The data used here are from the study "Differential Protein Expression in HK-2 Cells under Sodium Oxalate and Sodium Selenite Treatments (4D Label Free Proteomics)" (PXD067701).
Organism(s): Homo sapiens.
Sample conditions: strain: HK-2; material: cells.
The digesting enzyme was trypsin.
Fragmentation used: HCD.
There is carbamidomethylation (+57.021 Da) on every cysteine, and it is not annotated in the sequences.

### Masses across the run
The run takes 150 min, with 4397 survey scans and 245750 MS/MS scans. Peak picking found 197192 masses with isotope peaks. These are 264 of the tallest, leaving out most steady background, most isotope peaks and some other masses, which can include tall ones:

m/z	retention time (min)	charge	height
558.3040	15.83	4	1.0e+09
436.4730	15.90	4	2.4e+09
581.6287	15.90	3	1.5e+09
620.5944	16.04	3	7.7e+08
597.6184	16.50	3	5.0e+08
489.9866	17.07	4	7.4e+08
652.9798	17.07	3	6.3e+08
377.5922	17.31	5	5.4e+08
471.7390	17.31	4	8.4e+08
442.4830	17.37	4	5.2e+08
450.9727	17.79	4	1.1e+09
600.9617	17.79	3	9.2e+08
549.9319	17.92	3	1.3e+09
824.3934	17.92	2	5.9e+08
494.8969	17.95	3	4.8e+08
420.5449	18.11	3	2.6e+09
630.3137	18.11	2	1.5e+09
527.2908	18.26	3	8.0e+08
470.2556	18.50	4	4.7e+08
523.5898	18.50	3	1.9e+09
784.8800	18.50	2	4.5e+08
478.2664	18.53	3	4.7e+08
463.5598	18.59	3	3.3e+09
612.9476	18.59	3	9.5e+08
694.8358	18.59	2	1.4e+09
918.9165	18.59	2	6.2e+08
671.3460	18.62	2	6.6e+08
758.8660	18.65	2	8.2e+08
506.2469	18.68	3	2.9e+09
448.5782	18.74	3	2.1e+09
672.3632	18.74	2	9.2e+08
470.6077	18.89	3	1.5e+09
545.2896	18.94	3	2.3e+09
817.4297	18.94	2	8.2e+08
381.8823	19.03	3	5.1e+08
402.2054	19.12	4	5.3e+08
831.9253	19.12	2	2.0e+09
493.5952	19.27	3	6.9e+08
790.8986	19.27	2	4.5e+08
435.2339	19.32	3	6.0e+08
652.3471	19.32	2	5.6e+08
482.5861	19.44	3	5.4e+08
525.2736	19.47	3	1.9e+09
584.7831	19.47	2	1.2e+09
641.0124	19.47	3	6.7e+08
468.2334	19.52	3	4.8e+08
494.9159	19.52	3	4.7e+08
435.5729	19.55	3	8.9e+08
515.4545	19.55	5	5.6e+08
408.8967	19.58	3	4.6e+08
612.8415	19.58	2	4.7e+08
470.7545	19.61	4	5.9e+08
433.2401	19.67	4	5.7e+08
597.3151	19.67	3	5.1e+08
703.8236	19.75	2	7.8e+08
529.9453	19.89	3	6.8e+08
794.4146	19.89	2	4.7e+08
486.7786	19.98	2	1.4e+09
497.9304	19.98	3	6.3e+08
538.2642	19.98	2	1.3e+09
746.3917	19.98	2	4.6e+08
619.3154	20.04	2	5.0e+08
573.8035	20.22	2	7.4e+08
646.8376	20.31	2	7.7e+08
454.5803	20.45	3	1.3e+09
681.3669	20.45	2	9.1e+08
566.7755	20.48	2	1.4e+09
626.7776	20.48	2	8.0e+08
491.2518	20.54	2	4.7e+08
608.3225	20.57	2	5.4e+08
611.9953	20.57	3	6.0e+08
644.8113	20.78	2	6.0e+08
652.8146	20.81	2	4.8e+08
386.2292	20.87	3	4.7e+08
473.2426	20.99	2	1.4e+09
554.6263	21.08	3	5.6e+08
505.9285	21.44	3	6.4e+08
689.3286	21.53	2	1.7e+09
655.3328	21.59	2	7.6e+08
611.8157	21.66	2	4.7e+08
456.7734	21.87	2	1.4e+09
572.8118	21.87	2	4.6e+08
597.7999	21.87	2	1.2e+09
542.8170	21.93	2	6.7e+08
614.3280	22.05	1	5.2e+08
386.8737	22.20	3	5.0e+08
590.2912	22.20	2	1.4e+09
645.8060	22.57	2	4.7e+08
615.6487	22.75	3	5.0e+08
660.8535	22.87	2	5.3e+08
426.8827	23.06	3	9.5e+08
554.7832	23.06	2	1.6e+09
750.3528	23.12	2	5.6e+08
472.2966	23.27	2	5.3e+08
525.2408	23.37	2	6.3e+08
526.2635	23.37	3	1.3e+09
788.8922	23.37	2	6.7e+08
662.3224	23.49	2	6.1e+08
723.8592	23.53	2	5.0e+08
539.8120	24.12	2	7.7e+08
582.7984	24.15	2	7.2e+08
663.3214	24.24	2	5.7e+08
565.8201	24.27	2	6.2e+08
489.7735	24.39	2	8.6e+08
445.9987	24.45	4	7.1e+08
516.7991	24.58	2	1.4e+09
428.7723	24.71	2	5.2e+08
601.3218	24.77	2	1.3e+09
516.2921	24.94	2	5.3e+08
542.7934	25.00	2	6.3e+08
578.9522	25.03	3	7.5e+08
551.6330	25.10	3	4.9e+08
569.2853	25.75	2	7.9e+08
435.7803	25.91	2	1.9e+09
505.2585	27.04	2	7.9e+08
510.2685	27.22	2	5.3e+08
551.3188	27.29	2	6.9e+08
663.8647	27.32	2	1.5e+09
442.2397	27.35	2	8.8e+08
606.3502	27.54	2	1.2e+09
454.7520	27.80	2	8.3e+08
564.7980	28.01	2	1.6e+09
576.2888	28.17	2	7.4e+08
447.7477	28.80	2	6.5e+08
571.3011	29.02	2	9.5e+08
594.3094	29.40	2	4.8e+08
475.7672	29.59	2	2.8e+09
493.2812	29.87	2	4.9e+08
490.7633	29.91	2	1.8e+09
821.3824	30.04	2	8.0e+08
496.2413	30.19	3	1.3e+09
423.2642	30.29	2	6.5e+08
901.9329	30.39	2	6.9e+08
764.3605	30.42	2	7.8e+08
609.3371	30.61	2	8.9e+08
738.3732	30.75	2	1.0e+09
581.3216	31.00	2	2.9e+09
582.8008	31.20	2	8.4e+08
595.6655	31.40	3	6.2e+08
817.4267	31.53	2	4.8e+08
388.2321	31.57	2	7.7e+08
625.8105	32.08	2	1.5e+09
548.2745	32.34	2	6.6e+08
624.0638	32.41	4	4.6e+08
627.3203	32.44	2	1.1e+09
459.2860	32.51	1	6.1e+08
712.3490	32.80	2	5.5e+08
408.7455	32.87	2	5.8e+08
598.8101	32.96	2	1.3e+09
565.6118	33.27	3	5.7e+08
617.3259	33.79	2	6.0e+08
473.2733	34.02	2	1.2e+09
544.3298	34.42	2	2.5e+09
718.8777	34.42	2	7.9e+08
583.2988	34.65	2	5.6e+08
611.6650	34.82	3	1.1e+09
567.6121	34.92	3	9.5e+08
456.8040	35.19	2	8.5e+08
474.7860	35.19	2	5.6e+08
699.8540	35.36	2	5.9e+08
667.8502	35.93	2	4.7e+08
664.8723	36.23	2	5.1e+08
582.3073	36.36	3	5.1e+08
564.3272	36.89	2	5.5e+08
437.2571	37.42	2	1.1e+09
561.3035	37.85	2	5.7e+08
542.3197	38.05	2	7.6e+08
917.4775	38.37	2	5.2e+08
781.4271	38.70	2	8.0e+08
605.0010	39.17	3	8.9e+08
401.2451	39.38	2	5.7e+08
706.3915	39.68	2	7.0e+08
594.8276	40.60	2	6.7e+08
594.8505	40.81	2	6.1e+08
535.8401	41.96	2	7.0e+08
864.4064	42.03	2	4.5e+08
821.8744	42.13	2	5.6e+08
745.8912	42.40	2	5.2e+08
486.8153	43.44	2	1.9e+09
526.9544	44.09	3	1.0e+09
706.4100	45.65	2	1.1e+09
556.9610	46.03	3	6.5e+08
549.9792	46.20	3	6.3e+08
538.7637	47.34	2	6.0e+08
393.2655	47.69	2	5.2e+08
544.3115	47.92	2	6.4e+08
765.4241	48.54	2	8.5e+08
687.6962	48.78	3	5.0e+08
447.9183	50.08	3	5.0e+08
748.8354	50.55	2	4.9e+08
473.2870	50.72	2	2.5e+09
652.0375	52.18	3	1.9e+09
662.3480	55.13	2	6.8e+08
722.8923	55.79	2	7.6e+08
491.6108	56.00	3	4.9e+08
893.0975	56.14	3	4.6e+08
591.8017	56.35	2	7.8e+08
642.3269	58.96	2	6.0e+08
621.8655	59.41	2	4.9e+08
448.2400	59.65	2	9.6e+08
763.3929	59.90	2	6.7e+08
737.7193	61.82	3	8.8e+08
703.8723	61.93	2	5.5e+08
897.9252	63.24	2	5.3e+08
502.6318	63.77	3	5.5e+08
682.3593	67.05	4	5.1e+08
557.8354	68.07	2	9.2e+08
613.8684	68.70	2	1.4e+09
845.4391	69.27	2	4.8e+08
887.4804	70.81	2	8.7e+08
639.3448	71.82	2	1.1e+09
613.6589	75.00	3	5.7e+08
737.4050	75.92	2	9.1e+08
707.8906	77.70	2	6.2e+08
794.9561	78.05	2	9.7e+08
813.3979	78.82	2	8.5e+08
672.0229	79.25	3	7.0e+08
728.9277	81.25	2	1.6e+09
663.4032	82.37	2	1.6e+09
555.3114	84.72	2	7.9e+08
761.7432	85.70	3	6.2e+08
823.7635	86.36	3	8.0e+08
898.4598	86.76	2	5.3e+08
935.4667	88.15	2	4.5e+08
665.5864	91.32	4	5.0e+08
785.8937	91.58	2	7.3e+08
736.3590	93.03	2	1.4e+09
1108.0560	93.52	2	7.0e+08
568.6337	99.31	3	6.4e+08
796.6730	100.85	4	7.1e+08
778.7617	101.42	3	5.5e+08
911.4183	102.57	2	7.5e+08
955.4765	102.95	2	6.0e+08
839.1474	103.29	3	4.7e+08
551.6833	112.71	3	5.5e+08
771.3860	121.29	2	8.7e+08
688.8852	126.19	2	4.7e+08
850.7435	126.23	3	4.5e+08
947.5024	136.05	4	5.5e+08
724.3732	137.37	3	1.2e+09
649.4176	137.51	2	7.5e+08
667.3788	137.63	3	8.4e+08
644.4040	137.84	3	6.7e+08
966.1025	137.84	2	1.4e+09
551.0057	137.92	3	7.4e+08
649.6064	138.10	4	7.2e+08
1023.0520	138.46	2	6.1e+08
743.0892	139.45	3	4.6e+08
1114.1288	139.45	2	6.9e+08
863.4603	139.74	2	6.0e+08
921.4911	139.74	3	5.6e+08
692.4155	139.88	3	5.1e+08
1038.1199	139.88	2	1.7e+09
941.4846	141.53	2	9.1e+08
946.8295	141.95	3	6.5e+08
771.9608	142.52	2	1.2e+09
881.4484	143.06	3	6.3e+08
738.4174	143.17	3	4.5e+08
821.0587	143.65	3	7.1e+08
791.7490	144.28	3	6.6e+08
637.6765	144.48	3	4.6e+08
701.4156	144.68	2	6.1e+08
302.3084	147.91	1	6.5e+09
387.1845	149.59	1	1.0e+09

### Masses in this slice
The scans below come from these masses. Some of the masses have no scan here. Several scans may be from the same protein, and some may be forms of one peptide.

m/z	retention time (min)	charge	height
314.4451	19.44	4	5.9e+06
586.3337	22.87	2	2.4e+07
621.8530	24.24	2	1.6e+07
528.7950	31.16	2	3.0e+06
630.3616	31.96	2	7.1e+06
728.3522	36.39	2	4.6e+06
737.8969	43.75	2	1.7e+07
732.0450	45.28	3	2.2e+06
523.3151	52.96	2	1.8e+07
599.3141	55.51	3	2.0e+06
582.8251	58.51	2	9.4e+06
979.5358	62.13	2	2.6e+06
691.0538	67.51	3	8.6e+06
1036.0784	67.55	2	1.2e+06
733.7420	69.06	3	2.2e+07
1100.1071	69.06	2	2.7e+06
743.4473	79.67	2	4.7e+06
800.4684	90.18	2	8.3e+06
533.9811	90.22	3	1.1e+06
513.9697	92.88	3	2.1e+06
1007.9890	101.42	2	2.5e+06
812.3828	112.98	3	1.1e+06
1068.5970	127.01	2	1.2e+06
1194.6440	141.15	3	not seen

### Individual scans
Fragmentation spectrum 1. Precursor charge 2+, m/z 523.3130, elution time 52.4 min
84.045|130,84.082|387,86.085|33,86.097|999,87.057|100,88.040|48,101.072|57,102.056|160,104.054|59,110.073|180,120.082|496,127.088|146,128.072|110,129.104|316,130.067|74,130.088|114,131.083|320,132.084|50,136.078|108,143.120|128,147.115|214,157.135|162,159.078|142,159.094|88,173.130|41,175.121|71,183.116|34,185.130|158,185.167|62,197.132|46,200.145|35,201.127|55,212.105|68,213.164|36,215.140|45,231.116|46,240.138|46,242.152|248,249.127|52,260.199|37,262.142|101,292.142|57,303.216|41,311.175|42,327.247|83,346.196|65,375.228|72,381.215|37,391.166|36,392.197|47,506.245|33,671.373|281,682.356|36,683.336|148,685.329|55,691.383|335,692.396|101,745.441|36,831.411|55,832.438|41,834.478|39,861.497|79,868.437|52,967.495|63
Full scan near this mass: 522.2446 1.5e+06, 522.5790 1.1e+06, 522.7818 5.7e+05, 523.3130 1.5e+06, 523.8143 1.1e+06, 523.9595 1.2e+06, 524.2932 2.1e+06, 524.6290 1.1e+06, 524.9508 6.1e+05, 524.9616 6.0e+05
What each peak is: 147.115 [y1 +K] | 381.215 [y3 +SF] | 691.383 [y7] | 346.196 [y7²⁺] | 861.497 [y9 +GI] | 185.130 [b2 +AL] | 242.152 [b3 +G] | 129.104 [y1-H2O] | 130.088 [y1-NH3] | 157.135 [a2] | 240.138 [int. PAA] | 311.175 [int. PAAA] | 84.082 [imm(K-NH3)] | 86.097 [imm(L/I)] | 120.082 [imm(F)]
Sequences that fit:
1) ALGIPAAASFK, 0.99

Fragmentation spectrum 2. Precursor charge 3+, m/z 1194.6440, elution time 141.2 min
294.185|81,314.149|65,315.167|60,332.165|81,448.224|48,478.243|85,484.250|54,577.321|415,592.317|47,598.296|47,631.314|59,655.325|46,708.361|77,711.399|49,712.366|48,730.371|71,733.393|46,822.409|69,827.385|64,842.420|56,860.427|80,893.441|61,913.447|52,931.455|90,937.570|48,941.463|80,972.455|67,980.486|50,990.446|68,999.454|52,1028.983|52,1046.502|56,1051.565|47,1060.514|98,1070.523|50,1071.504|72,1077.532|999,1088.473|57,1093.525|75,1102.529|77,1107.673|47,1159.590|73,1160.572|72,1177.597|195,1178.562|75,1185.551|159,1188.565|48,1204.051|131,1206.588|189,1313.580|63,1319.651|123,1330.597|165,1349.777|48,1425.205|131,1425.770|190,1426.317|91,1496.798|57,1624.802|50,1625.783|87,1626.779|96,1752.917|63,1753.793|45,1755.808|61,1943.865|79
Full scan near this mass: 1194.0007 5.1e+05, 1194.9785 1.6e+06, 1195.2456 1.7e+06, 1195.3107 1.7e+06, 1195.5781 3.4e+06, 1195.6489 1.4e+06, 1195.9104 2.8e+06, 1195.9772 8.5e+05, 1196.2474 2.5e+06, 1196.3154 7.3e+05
What each peak is: 711.399 [y6] | 937.570 [y8 +IL] | 1107.673 [y10 +GI] | 1349.777 [y12 +EL] | 315.167 [b4] | 733.393 [b8]
Sequences that fit:
1) SGVAYIAAPSGSAADKVVIEACDELGIILAHTNLR, 0.60

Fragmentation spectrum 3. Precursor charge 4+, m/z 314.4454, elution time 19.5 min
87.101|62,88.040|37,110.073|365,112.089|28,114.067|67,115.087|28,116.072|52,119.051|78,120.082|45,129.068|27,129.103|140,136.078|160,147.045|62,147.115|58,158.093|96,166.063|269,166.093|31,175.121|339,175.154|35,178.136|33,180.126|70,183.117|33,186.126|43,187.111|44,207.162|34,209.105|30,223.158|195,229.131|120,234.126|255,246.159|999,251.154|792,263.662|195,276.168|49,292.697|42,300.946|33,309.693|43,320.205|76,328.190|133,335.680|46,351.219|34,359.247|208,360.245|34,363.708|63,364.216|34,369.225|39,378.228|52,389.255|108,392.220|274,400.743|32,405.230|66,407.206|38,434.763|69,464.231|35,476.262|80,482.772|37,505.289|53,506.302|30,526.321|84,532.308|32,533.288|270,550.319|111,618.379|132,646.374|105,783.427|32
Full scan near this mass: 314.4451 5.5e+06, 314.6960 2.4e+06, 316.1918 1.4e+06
What each peak is: 175.121 [y1 +R] | 246.159 [y2 +A] | 359.247 [y3 +L] | 180.126 [y3²⁺] | 369.225 [y7²⁺] | 251.154 [b2 +LH] | 328.190 [b6²⁺] | 363.708 [b7²⁺ +A] | 783.427 [b8 +G] | 392.220 [b8²⁺] | 158.093 [y1-NH3] | 229.131 [y2-NH3] | 223.158 [a2] | 320.205 [a3] | 129.068 [int. AG] | 209.105 [int. HA] | 405.230 [int. HPAV] | 533.288 [int. PAVHAG] | 110.073 [imm(H)] | 112.089 [imm(R-NH3)]
Sequences that fit:
1) LHPAVHAGILAR, 0.99

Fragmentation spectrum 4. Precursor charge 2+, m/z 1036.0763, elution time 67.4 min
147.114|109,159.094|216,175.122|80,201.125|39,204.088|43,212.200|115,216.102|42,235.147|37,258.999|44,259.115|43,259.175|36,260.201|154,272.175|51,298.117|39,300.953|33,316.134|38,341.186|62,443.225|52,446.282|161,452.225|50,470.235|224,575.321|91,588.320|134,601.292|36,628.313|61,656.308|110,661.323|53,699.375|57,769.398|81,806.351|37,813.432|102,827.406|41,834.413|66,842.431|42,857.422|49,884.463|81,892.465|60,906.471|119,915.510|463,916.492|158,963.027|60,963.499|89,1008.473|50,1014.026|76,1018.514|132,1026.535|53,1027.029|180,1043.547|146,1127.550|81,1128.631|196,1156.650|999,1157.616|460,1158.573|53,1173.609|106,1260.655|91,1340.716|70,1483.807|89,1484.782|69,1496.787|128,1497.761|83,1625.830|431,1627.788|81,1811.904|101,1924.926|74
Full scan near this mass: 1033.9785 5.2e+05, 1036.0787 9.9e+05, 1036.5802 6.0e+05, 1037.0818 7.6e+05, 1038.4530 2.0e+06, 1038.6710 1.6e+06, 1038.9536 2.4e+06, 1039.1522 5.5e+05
What each peak is: 147.114 [y1 +K] | 260.201 [y2 +I] | 446.282 [y3 +W] | 575.321 [y4 +E] | 915.510 [y8] | 1483.807 [y14] | 201.125 [b2 +LS] | 588.320 [b6] | 1043.547 [b11] | 1156.650 [b12 +I] | 1340.716 [b14 +PS] | 699.375 [b15²⁺ +G] | 1496.787 [b16 +V] | 1625.830 [b17 +E] | 813.432 [b17²⁺] | 1811.904 [b18 +W] | 906.471 [b18²⁺] | 963.027 [b19²⁺ +I] | 769.398 [b8-NH3] | 1026.535 [b11-NH3] | 341.186 [int. PSGV] | 656.308 [int. PSGVEW] | 159.094 [imm(W)]
Sequences that fit:
1) LSSSGRPTASVIPSGVEWIK, 0.99

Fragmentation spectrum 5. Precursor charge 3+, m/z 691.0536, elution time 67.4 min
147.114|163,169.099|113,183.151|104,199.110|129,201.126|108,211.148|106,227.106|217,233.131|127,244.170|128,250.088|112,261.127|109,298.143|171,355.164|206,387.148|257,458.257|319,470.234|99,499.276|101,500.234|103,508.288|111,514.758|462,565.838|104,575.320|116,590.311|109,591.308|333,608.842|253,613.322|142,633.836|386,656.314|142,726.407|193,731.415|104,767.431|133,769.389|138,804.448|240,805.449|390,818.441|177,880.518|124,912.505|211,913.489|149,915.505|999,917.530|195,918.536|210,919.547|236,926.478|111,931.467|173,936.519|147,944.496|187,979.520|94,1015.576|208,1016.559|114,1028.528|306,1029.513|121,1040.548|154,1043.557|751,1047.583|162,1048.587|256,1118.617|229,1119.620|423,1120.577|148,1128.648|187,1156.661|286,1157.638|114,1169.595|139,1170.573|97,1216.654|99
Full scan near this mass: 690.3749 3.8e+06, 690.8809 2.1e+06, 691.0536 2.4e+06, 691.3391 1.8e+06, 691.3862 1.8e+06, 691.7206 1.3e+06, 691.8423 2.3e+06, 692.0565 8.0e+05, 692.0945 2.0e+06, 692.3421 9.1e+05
The same neutral mass as scan 4, in a different charge state and at about the same time. Shared peaks include scan 4's b2, b11, b12, y1, y4 and y8.
What each peak is: 147.114 [y1 +K] | 575.320 [y4 +EWI] | 731.415 [y6 +GV] | 818.441 [y7 +S] | 915.505 [y8 +P] | 458.257 [y8²⁺] | 979.520 [y19²⁺] | 201.126 [b2 +LS] | 944.496 [b10] | 1043.557 [b11 +V] | 1156.661 [b12 +I] | 769.389 [b8-NH3] | 926.478 [b10-H2O] | 1128.648 [a12] | 656.314 [int. PSGVEW]
Sequences that fit:
1) LSSSGRPTASVIPSGVEWIK, 0.90

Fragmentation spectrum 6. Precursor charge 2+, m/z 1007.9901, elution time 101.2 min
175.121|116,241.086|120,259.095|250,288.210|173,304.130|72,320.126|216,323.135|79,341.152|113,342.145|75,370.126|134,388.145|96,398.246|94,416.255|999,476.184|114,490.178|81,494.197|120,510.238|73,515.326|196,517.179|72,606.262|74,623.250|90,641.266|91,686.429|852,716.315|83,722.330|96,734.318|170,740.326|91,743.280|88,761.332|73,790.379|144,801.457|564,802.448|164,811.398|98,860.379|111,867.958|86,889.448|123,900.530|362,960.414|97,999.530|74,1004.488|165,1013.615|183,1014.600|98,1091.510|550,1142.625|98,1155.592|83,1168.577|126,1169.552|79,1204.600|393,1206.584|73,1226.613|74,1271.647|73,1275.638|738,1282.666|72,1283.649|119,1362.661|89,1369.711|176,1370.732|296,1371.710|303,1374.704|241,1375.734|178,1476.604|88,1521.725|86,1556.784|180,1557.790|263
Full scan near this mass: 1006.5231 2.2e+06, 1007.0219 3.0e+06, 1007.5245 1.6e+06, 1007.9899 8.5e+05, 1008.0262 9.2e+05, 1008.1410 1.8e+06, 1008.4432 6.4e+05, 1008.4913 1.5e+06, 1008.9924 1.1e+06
What each peak is: 416.255 [y4] | 515.326 [y5 +V] | 790.379 [y7 +CD] | 889.448 [y8 +V] | 1004.488 [y9 +D] | 1091.510 [y10 +S] | 1204.600 [y11 +L] | 1275.638 [y12 +A] | 1374.704 [y13 +V] | 494.197 [b5] | 641.266 [b6 +F] | 740.326 [b7 +V] | 398.246 [y4-H2O] | 304.130 [b3-H2O] | 476.184 [b5-H2O] | 623.250 [b6-H2O] | 722.330 [b7-H2O] | 320.126 [int. FGD]
Sequences that fit:
1) SSFGDFVALSDVCDVPTAK, 0.99

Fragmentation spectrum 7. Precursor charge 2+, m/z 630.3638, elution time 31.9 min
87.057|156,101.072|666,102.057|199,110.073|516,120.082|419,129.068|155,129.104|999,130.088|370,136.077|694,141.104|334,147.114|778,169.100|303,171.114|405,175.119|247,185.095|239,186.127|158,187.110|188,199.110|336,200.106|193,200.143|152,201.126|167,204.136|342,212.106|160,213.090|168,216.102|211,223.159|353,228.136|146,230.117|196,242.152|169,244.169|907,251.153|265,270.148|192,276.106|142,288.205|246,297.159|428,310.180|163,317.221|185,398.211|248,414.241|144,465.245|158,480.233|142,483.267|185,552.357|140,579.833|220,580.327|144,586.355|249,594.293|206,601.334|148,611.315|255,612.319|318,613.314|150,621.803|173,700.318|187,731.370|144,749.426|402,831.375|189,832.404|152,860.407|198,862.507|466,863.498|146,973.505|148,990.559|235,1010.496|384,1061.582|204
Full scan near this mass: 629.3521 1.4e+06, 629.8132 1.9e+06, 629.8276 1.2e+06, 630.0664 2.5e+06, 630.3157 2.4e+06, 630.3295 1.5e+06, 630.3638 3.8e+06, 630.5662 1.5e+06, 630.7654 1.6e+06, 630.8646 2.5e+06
What each peak is: 147.114 [y1 +K] | 244.169 [y2 +P] | 586.355 [y5 +TLQ] | 749.426 [y6 +Y] | 862.507 [y7 +L] | 990.559 [y8 +Q] | 1061.582 [y9 +A] | 579.833 [y10²⁺ +P] | 199.110 [b2 +TP] | 270.148 [b3 +A] | 398.211 [b4 +Q] | 129.104 [y1-H2O] | 130.088 [y1-NH3] | 171.114 [a2] | 242.152 [a3] | 297.159 [int. PAQ] | 101.072 [imm(Q)] | 136.077 [imm(Y)]
Sequences that fit:
1) TPAQLYTLQPK, 0.99

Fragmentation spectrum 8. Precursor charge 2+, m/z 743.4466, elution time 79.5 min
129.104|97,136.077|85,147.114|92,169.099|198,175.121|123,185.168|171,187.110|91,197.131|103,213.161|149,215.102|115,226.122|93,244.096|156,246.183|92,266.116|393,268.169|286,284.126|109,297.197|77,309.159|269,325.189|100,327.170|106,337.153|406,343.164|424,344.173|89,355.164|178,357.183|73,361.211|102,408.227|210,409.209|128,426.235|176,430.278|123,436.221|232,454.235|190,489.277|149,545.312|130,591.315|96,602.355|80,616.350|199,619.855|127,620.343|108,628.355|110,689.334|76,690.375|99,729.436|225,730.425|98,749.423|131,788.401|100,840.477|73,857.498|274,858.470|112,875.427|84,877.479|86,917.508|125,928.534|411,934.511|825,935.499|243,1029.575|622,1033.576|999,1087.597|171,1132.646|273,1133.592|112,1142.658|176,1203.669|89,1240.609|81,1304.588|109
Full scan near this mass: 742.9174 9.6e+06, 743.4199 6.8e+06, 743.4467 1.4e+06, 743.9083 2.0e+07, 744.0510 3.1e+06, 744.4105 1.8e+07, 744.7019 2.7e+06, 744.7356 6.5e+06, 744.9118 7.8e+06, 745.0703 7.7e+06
What each peak is: 147.114 [y1 +K] | 591.315 [y7] | 690.375 [y8 +V] | 917.508 [y10 +NL] | 1087.597 [y12 +GL] | 129.104 [y1-H2O] | 197.131 [b2-H2O] | 268.169 [b3-H2O]
Sequences that fit:
1) LTALGLNLVASGGTAK, 0.70

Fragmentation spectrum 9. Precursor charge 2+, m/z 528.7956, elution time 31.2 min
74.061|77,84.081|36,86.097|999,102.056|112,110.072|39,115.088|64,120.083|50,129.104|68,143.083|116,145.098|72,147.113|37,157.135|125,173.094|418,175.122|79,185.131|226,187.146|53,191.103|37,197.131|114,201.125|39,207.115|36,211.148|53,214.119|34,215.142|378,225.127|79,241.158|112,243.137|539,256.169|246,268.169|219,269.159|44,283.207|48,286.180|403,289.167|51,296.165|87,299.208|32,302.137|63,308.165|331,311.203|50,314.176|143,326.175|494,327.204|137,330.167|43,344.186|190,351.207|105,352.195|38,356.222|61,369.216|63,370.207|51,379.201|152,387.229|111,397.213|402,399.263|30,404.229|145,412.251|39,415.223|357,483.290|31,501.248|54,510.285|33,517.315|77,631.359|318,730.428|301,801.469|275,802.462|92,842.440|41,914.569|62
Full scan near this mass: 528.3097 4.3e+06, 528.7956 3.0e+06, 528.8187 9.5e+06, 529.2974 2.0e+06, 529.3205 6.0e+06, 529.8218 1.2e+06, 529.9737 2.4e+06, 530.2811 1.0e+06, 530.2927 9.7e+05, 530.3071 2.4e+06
What each peak is: 175.122 [y1 +R] | 289.167 [y2 +N] | 501.248 [y4 +PD] | 842.440 [y7 +DLL] | 215.142 [b2 +IT] | 330.167 [b3 +D] | 197.131 [b2-H2O] | 187.146 [a2] | 74.061 [imm(T)] | 86.097 [imm(L/I)]
Sequences that fit:
1) ITDLLPDNR, 0.35

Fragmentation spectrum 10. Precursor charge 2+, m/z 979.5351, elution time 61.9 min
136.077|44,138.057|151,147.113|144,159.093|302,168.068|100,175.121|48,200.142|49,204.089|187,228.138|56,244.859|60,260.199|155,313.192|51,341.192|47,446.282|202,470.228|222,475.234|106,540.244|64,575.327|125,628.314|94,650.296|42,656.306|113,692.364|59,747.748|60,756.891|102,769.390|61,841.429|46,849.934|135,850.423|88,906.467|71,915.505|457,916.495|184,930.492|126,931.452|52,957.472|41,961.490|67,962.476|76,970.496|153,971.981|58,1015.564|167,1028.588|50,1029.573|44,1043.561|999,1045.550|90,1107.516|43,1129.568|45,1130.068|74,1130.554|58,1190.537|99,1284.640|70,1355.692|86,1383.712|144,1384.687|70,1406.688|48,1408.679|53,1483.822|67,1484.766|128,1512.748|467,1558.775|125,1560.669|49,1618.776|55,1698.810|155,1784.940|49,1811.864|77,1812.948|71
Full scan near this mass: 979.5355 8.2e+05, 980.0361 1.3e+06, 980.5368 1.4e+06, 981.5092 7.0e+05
Against scan 4, the neutral mass is about 113.08 Da lighter. The peaks in common include scan 4's y1, y2, y3, y4, y8 and y14. Shifted by that mass, divided by the ion's charge: that scan's b6 to 475.234 (b5 here), b12 to 1043.561 (b11 here), b16 to 1383.712 (b15 here), b17 to 1512.748 (b16 here), b17²⁺ to 756.891 (b16²⁺ here).
What each peak is: 147.113 [y1 +K] | 260.199 [y2 +I] | 446.282 [y3 +W] | 575.327 [y4 +E] | 915.505 [y8] | 1028.588 [y9 +I] | 1483.822 [y14] | 475.234 [b5] | 1043.561 [b11] | 1284.640 [b14 +PSG] | 1383.712 [b15 +V] | 692.364 [b15²⁺] | 1512.748 [b16 +E] | 756.891 [b16²⁺] | 849.934 [b17²⁺ +W] | 906.467 [b18²⁺ +I] | 656.306 [b7-NH3] | 841.429 [b17-NH3²⁺] | 1015.564 [a11] | 970.496 [precursor-H2O²⁺] | 470.228 [int. PSGVE] | 159.093 [imm(W)]
Sequences that fit:
1) SSSGRPTASVIPSGVEWIK, 0.90

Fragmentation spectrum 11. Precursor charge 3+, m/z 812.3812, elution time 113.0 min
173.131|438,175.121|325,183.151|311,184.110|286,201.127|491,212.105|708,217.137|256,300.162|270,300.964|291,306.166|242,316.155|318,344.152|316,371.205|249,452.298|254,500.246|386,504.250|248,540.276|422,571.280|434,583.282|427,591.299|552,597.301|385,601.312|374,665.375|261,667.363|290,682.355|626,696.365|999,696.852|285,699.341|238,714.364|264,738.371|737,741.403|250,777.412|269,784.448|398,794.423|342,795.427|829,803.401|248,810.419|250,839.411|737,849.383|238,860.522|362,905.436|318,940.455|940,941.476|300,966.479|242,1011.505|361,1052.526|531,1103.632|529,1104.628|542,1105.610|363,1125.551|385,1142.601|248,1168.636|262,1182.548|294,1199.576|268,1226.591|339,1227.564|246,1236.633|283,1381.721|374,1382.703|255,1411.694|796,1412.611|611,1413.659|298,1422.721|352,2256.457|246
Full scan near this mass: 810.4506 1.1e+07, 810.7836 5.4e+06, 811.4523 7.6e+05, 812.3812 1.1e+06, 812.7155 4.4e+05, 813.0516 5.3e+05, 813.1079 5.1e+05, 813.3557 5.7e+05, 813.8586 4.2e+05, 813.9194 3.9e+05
What each peak is: 175.121 [y1 +R] | 504.250 [y4 +NSQ] | 591.299 [y5 +S] | 738.371 [y6 +F] | 839.411 [y7 +T] | 940.455 [y8 +T] | 1011.505 [y9 +A] | 1125.551 [y10 +N] | 1226.591 [y11 +T]
Sequences that fit:
1) DASACVIMFDVTNATTFSNSQR, 0.90

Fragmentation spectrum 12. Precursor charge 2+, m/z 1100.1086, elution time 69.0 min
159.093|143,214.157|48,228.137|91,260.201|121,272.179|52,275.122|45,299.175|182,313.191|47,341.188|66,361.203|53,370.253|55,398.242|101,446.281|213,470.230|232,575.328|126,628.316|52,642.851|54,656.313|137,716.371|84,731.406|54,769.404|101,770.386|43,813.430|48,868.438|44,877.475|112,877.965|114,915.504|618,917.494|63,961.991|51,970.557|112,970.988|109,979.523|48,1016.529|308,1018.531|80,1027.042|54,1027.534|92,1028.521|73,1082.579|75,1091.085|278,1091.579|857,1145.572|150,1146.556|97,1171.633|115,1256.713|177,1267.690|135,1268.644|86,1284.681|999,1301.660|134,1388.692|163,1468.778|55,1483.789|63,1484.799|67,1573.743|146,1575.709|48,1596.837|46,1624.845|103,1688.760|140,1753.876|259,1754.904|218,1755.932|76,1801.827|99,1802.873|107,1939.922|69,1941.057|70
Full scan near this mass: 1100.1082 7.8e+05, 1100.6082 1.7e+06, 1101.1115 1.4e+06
Relative to scan 5, the neutral mass is about 128.06 Da heavier. Shared peaks include that scan's y4, y6, y8 and y19²⁺.
What each peak is: 260.201 [y2 +IK] | 446.281 [y3 +W] | 575.328 [y4 +E] | 731.406 [y6 +GV] | 915.504 [y8 +PS] | 1483.789 [y14] | 979.523 [y19²⁺] | 716.371 [b7] | 813.430 [b8 +P] | 1284.681 [b13] | 642.851 [b13²⁺] | 1468.778 [b15 +PS] | 1624.845 [b17 +GV] | 1753.876 [b18 +E] | 877.475 [b18²⁺] | 1027.042 [b20²⁺ +WI] | 1267.690 [y12-H2O] | 1027.534 [y20-NH3²⁺] | 868.438 [b18-H2O²⁺] | 961.991 [b19-NH3²⁺] | 1018.531 [b20-NH3²⁺] | 214.157 [a2] | 1091.085 [precursor-H2O²⁺] | 1091.579 [precursor-NH3²⁺] | 159.093 [imm(W)] | 1484.799 [y14 M+1]
Sequences that fit:
1) QLSSSGRPTASVIPSGVEWIK, 0.90

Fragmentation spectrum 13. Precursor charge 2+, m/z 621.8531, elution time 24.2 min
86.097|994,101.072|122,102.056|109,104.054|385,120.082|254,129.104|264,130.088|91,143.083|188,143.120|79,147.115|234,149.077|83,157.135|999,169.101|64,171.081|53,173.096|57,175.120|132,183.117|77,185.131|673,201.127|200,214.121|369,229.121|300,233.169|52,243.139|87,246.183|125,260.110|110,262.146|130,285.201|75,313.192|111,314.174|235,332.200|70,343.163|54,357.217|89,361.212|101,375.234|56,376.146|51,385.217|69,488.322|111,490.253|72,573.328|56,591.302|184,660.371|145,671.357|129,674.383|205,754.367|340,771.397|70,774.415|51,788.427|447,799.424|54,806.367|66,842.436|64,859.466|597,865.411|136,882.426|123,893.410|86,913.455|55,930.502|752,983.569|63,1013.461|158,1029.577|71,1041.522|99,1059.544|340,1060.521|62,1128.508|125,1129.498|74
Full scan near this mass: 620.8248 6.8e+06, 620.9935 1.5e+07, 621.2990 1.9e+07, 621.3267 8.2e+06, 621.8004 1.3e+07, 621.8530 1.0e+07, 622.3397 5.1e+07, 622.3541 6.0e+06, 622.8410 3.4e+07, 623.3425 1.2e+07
What each peak is: 175.120 [y1 +R] | 573.328 [y5] | 660.371 [y6 +S] | 788.427 [y7 +Q] | 859.466 [y8 +A] | 930.502 [y9 +A] | 1029.577 [y10 +V] | 143.083 [b2 +AA] | 214.121 [b3 +A] | 313.192 [b4 +V] | 385.217 [y3-H2O] | 771.397 [y7-NH3] | 842.436 [y8-NH3] | 86.097 [imm(L/I)] | 101.072 [imm(Q)]
Sequences that fit:
1) AAAVAAQSGILDR, 0.99

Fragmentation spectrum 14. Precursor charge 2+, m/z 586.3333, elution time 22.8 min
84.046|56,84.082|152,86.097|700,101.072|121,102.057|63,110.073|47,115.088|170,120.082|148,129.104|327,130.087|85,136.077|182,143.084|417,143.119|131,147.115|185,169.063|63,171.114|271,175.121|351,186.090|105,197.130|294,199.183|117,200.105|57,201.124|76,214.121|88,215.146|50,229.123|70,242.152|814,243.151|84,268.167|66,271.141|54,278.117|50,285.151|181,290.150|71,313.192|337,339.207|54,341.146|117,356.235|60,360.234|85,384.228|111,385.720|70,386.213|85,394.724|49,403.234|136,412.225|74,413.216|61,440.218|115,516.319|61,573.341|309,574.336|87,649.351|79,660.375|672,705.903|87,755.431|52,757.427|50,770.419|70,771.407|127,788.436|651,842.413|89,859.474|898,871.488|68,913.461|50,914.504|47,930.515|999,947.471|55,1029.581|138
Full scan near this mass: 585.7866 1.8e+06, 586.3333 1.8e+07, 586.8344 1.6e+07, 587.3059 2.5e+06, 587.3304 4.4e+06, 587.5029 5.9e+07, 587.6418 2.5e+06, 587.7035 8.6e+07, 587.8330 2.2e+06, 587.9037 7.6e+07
Compared with scan 13, the neutral mass is about 71.04 Da lighter. Shared peaks include that scan's b2, y1, y5, y6, y7, y8, y9 and y10. Shifted by that mass: scan 13's b4 to 242.152 (b3 here).
What each peak is: 175.121 [y1 +R] | 290.150 [y2 +D] | 403.234 [y3 +L] | 516.319 [y4 +I] | 573.341 [y5 +G] | 660.375 [y6 +S] | 788.436 [y7 +Q] | 394.724 [y7²⁺] | 859.474 [y8 +A] | 930.515 [y9 +A] | 1029.581 [y10 +V] | 143.084 [b2 +AA] | 242.152 [b3 +V] | 313.192 [b4 +A] | 384.228 [b5 +A] | 386.213 [y3-NH3] | 770.419 [y7-H2O] | 771.407 [y7-NH3] | 385.720 [y7-H2O²⁺] | 115.088 [a2] | 356.235 [a5] | 143.119 [int. AV-CO] | 171.114 [int. AV] | 200.105 [int. AQ] | 201.124 [int. LD-CO] | 229.123 [int. LD] | 271.141 [int. AAQ] | 84.046 [imm(Q-NH3)] | 86.097 [imm(L/I)] | 101.072 [imm(Q)]
Sequences that fit:
1) AAVAAQSGILDR, 0.99

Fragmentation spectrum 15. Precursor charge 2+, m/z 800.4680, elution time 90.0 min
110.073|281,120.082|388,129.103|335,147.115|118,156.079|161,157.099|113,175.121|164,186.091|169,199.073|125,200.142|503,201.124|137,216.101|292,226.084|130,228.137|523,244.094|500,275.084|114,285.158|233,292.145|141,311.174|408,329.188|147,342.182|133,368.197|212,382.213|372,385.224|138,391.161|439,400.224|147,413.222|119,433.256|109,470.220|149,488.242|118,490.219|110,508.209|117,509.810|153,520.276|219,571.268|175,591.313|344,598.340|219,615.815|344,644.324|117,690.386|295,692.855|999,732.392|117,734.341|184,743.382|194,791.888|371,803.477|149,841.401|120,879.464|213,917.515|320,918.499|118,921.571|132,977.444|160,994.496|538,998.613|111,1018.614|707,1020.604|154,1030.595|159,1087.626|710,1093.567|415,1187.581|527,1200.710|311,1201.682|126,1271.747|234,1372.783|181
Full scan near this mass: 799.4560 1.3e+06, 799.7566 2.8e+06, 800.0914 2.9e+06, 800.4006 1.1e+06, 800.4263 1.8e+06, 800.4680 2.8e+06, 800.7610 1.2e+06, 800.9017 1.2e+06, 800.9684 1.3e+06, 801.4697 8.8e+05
What each peak is: 147.115 [y1 +K] | 520.276 [y6] | 591.313 [y7 +A] | 690.386 [y8 +V] | 803.477 [y9 +L] | 917.515 [y10 +N] | 1030.595 [y11 +L] | 1087.626 [y12 +G] | 1200.710 [y13 +L] | 1271.747 [y14 +A] | 1372.783 [y15 +T] | 228.137 [b2 +NL] | 329.188 [b3 +T] | 400.224 [b4 +A] | 129.103 [y1-H2O] | 201.124 [y2-NH3] | 311.174 [b3-H2O] | 382.213 [b4-H2O] | 200.142 [a2] | 216.101 [int. ASG] | 285.158 [int. GLN]
Sequences that fit:
1) NLTALGLNLVASGGTAK, 0.99

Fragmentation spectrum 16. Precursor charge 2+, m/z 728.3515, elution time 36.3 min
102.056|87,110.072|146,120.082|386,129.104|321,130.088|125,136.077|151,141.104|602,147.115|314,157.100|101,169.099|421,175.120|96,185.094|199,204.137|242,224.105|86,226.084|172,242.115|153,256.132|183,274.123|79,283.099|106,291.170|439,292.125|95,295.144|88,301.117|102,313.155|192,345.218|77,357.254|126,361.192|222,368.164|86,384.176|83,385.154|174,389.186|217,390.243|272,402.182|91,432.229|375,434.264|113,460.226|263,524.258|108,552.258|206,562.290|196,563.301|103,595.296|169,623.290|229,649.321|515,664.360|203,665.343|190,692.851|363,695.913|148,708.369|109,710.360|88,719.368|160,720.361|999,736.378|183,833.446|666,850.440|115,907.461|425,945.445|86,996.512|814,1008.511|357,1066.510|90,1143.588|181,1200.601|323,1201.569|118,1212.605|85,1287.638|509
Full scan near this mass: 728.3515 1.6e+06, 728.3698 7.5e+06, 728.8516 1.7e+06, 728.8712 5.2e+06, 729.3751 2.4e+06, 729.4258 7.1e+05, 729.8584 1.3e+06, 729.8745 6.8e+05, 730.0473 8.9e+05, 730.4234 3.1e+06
What each peak is: 147.115 [y1 +K] | 434.264 [y4 +TSV] | 664.360 [y6 +TE] | 850.440 [y7 +W] | 907.461 [y8 +G] | 1008.511 [y9 +T] | 1212.605 [y11 +GF] | 301.117 [b3 +ENG] | 129.104 [y1-H2O] | 130.088 [y1-NH3] | 226.084 [b2-H2O] | 102.056 [a1] | 120.082 [imm(F)]
Sequences that fit:
1) ENGFTGWTETSVK, 0.99

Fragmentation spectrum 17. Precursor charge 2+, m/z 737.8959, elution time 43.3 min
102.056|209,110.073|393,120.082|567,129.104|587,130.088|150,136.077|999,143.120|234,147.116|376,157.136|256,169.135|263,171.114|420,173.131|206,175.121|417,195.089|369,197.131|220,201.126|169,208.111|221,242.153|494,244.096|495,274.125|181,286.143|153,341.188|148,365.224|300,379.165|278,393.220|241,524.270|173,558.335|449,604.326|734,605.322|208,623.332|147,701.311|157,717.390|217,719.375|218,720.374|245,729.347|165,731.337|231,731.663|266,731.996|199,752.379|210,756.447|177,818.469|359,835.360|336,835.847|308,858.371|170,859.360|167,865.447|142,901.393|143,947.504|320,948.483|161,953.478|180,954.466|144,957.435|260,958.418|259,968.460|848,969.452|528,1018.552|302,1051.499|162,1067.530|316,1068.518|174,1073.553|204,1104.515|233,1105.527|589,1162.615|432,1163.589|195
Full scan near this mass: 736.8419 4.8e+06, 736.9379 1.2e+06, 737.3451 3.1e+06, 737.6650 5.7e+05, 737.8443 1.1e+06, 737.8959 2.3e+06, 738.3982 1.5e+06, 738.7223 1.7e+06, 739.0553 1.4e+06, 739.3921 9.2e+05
What each peak is: 175.121 [y1 +R] | 604.326 [y5] | 818.469 [y7 +TL] | 947.504 [y8 +E] | 1018.552 [y9 +A] | 171.114 [b2 +GL] | 242.153 [b3 +A] | 143.120 [a2] | 102.056 [imm(E)] | 120.082 [imm(F)]
Sequences that fit:
1) GLAAGSAETLPANFR, 0.90

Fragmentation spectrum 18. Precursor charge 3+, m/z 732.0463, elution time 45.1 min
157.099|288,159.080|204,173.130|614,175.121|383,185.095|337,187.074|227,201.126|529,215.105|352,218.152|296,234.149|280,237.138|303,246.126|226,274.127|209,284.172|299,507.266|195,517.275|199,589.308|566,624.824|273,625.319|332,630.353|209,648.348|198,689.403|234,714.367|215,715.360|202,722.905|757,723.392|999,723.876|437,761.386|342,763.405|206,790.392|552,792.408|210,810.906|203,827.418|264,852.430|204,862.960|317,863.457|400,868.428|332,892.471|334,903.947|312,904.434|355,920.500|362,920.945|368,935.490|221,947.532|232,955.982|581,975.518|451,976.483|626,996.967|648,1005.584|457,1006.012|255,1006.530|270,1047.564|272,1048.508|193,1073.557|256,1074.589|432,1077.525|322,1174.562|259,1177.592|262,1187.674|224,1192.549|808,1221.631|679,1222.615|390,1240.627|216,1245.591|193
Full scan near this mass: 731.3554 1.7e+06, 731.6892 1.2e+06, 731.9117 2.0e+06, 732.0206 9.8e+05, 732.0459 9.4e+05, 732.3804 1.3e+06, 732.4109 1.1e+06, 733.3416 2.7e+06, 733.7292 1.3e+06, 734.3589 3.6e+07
What each peak is: 175.121 [y1 +R] | 1240.627 [y10] | 763.405 [y12²⁺ +WV] | 827.418 [y14²⁺ +AG] | 862.960 [y15²⁺ +A] | 955.982 [y17²⁺ +AD] | 185.095 [b2 +SP] | 1222.615 [y10-H2O] | 157.099 [a2] | 863.457 [y15²⁺ M+1]
Sequences that fit:
1) SPVADAAGWVDVDKETLQHR, 0.65

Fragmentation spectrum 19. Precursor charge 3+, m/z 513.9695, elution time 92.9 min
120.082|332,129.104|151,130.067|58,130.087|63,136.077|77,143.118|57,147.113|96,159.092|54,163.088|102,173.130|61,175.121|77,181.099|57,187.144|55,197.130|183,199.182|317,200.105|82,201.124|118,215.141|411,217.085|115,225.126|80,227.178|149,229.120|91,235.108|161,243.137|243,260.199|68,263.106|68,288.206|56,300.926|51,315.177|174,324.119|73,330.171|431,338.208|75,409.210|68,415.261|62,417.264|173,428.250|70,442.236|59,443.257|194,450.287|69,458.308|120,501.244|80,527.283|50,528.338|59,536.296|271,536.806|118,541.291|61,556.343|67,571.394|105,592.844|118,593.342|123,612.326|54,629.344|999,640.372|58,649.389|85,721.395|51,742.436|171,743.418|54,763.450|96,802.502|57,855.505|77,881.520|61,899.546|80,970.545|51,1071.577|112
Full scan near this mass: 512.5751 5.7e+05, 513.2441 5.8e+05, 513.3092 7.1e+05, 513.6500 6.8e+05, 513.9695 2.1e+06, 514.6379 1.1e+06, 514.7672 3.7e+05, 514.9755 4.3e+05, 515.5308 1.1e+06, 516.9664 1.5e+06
What each peak is: 147.113 [y1 +K] | 417.264 [y3 +NR] | 629.344 [y5 +PD] | 315.177 [y5²⁺] | 742.436 [y6 +L] | 855.505 [y7 +L] | 428.250 [y7²⁺] | 970.545 [y8 +D] | 1071.577 [y9 +T] | 536.296 [y9²⁺] | 592.844 [y10²⁺ +I] | 649.389 [y11²⁺ +L] | 243.137 [b2 +EL] | 129.104 [y1-H2O] | 130.087 [y1-NH3] | 612.326 [y5-NH3] | 527.283 [y9-H2O²⁺] | 640.372 [y11-H2O²⁺] | 225.126 [b2-H2O] | 338.208 [b3-H2O] | 215.141 [a2] | 330.171 [int. ITD] | 443.257 [int. LITD] | 593.342 [y10²⁺ M+1]
Sequences that fit:
1) ELLITDLLPDNRK, 0.99

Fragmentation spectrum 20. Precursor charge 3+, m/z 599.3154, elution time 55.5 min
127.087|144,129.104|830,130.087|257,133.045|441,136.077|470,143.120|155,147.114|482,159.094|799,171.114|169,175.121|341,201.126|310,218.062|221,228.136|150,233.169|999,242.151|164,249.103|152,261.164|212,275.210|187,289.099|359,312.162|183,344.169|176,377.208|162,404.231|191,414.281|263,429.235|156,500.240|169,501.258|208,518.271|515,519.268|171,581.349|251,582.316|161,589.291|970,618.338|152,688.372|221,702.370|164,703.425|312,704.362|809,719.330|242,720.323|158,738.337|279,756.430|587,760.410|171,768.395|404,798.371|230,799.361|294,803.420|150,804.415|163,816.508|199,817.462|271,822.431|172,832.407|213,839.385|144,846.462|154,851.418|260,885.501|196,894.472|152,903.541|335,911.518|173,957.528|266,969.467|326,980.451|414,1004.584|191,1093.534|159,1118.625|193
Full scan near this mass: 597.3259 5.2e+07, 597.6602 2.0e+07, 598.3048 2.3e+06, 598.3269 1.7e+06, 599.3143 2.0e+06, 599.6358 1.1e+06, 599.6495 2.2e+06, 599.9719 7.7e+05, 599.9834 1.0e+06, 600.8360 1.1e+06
What each peak is: 147.114 [y1 +K] | 275.210 [y2 +K] | 703.425 [y5 +WEL] | 816.508 [y6 +L] | 903.541 [y7 +S] | 1004.584 [y8 +T] | 1118.625 [y9 +N] | 688.372 [y12²⁺ +GAE] | 768.395 [y13²⁺ +C] | 261.164 [b2 +LF] | 129.104 [y1-H2O] | 130.087 [y1-NH3] | 233.169 [a2] | 289.099 [int. CGA] | 133.045 [imm(C(cam))] | 159.094 [imm(W)]
Sequences that fit:
1) LFCGAENTSLWELKK, 0.99

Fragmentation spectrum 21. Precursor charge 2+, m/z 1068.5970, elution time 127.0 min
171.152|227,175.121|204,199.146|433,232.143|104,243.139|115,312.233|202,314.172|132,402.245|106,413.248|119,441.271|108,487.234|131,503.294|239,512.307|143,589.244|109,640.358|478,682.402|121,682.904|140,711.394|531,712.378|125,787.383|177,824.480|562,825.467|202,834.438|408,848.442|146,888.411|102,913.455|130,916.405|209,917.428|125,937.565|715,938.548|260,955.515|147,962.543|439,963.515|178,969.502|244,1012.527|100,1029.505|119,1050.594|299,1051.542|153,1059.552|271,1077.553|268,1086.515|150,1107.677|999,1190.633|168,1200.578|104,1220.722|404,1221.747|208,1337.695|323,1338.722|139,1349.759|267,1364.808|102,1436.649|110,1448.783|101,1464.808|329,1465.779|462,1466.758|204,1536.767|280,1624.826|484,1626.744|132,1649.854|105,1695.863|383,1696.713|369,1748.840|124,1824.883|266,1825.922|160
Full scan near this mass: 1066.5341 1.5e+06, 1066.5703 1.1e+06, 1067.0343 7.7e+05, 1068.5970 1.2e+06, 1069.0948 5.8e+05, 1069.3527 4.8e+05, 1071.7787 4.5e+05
What each peak is: 175.121 [y1 +R] | 402.245 [y3 +NL] | 503.294 [y4 +T] | 640.358 [y5 +H] | 711.394 [y6 +A] | 824.480 [y7 +L] | 937.565 [y8 +I] | 1107.677 [y10 +GI] | 1464.808 [y13 +DEL] | 1624.826 [y14 +C] | 1695.863 [y15 +A] | 848.442 [y15²⁺] | 969.502 [y17²⁺ +IE] | 199.146 [b2 +VV] | 312.233 [b3 +I] | 441.271 [b4 +E] | 512.307 [b5 +A] | 916.405 [b8 +CDE] | 1029.505 [b9 +L] | 1086.515 [b10 +G] | 171.152 [a2] | 888.411 [a8] | 1059.552 [precursor-H2O²⁺] | 314.172 [int. IEA]
Sequences that fit:
1) VVIEACDELGIILAHTNLR, 0.99

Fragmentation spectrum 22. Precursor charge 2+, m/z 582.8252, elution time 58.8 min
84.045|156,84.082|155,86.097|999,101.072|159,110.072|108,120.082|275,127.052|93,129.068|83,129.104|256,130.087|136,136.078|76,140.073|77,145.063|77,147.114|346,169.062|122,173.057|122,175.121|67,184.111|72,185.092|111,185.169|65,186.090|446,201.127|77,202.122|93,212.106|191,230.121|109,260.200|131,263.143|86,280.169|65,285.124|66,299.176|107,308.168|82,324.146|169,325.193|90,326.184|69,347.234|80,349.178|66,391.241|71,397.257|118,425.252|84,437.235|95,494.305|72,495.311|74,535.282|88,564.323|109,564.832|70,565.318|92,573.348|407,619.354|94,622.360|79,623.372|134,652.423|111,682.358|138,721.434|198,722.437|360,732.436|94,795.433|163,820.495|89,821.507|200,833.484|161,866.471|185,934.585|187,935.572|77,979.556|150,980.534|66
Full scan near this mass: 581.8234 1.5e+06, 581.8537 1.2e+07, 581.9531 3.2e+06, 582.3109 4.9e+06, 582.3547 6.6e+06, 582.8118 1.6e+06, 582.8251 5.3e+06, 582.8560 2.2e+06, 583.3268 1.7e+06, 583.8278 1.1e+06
What each peak is: 147.114 [y1 +K] | 349.178 [y3 +SD] | 535.282 [y5 +SV] | 795.433 [y7 +LF] | 866.471 [y8 +A] | 979.556 [y9 +L] | 186.090 [b2 +GQ] | 299.176 [b3 +L] | 129.104 [y1-H2O] | 130.087 [y1-NH3] | 169.062 [b2-NH3] | 84.045 [imm(Q-NH3)] | 84.082 [imm(K-NH3)] | 86.097 [imm(L/I)] | 101.072 [imm(Q)] | 120.082 [imm(F)]
Sequences that fit:
1) GQLALFSVSDK, 0.99

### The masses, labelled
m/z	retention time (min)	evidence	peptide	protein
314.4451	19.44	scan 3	LHPAVHAGILAR	ATIC
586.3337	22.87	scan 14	AAVAAQSGILDR	SQOR
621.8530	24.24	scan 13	AAAVAAQSGILDR	SQOR
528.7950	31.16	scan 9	ITDLLPDNR (only a guess)	CEBPZ, if the peptide is right
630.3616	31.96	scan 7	TPAQLYTLQPK	ATIC
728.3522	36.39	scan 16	ENGFTGWTETSVK	RAB29
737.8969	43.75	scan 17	GLAAGSAETLPANFR	PPFIA1
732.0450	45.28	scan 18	SPVADAAGWVDVDKETLQHR (uncertain)	SQOR, if the peptide is right
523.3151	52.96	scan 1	ALGIPAAASFK	ATIC
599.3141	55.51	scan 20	LFCGAENTSLWELKK	CEBPZ
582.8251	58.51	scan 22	GQLALFSVSDK	ATIC
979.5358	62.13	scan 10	SSSGRPTASVIPSGVEWIK	SQOR
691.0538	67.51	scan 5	LSSSGRPTASVIPSGVEWIK	SQOR
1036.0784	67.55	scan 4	LSSSGRPTASVIPSGVEWIK	SQOR
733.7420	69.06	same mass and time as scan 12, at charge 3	QLSSSGRPTASVIPSGVEWIK	SQOR
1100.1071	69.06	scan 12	QLSSSGRPTASVIPSGVEWIK	SQOR
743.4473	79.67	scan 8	LTALGLNLVASGGTAK (uncertain)	ATIC, if the peptide is right
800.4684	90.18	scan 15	NLTALGLNLVASGGTAK	ATIC
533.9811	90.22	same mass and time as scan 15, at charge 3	NLTALGLNLVASGGTAK	ATIC
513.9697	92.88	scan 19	ELLITDLLPDNRK	CEBPZ
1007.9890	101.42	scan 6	SSFGDFVALSDVCDVPTAK	ATIC
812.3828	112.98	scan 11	DASACVIMFDVTNATTFSNSQR	RAB29
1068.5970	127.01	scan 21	VVIEACDELGIILAHTNLR	ATIC
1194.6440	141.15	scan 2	SGVAYIAAPSGSAADKVVIEACDELGIILAHTNLR (uncertain)	ATIC, if the peptide is right

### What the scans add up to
- Scans 1, 3, 6, 7, 15, 21 and 22: 7 peptides of Bifunctional purine biosynthesis protein ATIC (ATIC, P31939). These scans cover residues 4-14, 23-39, 68-79, 215-225, 256-266, 313-331 and 570-588 of its 592 residues. Scans 2 and 8 may belong here too.
- Scans 4, 5, 10, 12, 13 and 14: 5 peptides of Sulfide:quinone oxidoreductase, mitochondrial (SQOR, Q9Y6N5). These scans cover residues 95-115 and 346-358 of its 450 residues. Scan 18 may belong here too.
- Scans 11 and 16: 2 peptides of Ras-related protein Rab-7L1 (RAB29, O14966). These scans cover residues 80-101 and 145-157 of its 203 residues.
- Scans 19 and 20: 2 peptides of CCAAT/enhancer-binding protein zeta (CEBPZ, Q03701). These scans cover residues 291-303 and 704-718 of its 1054 residues. Scan 9 may belong here too.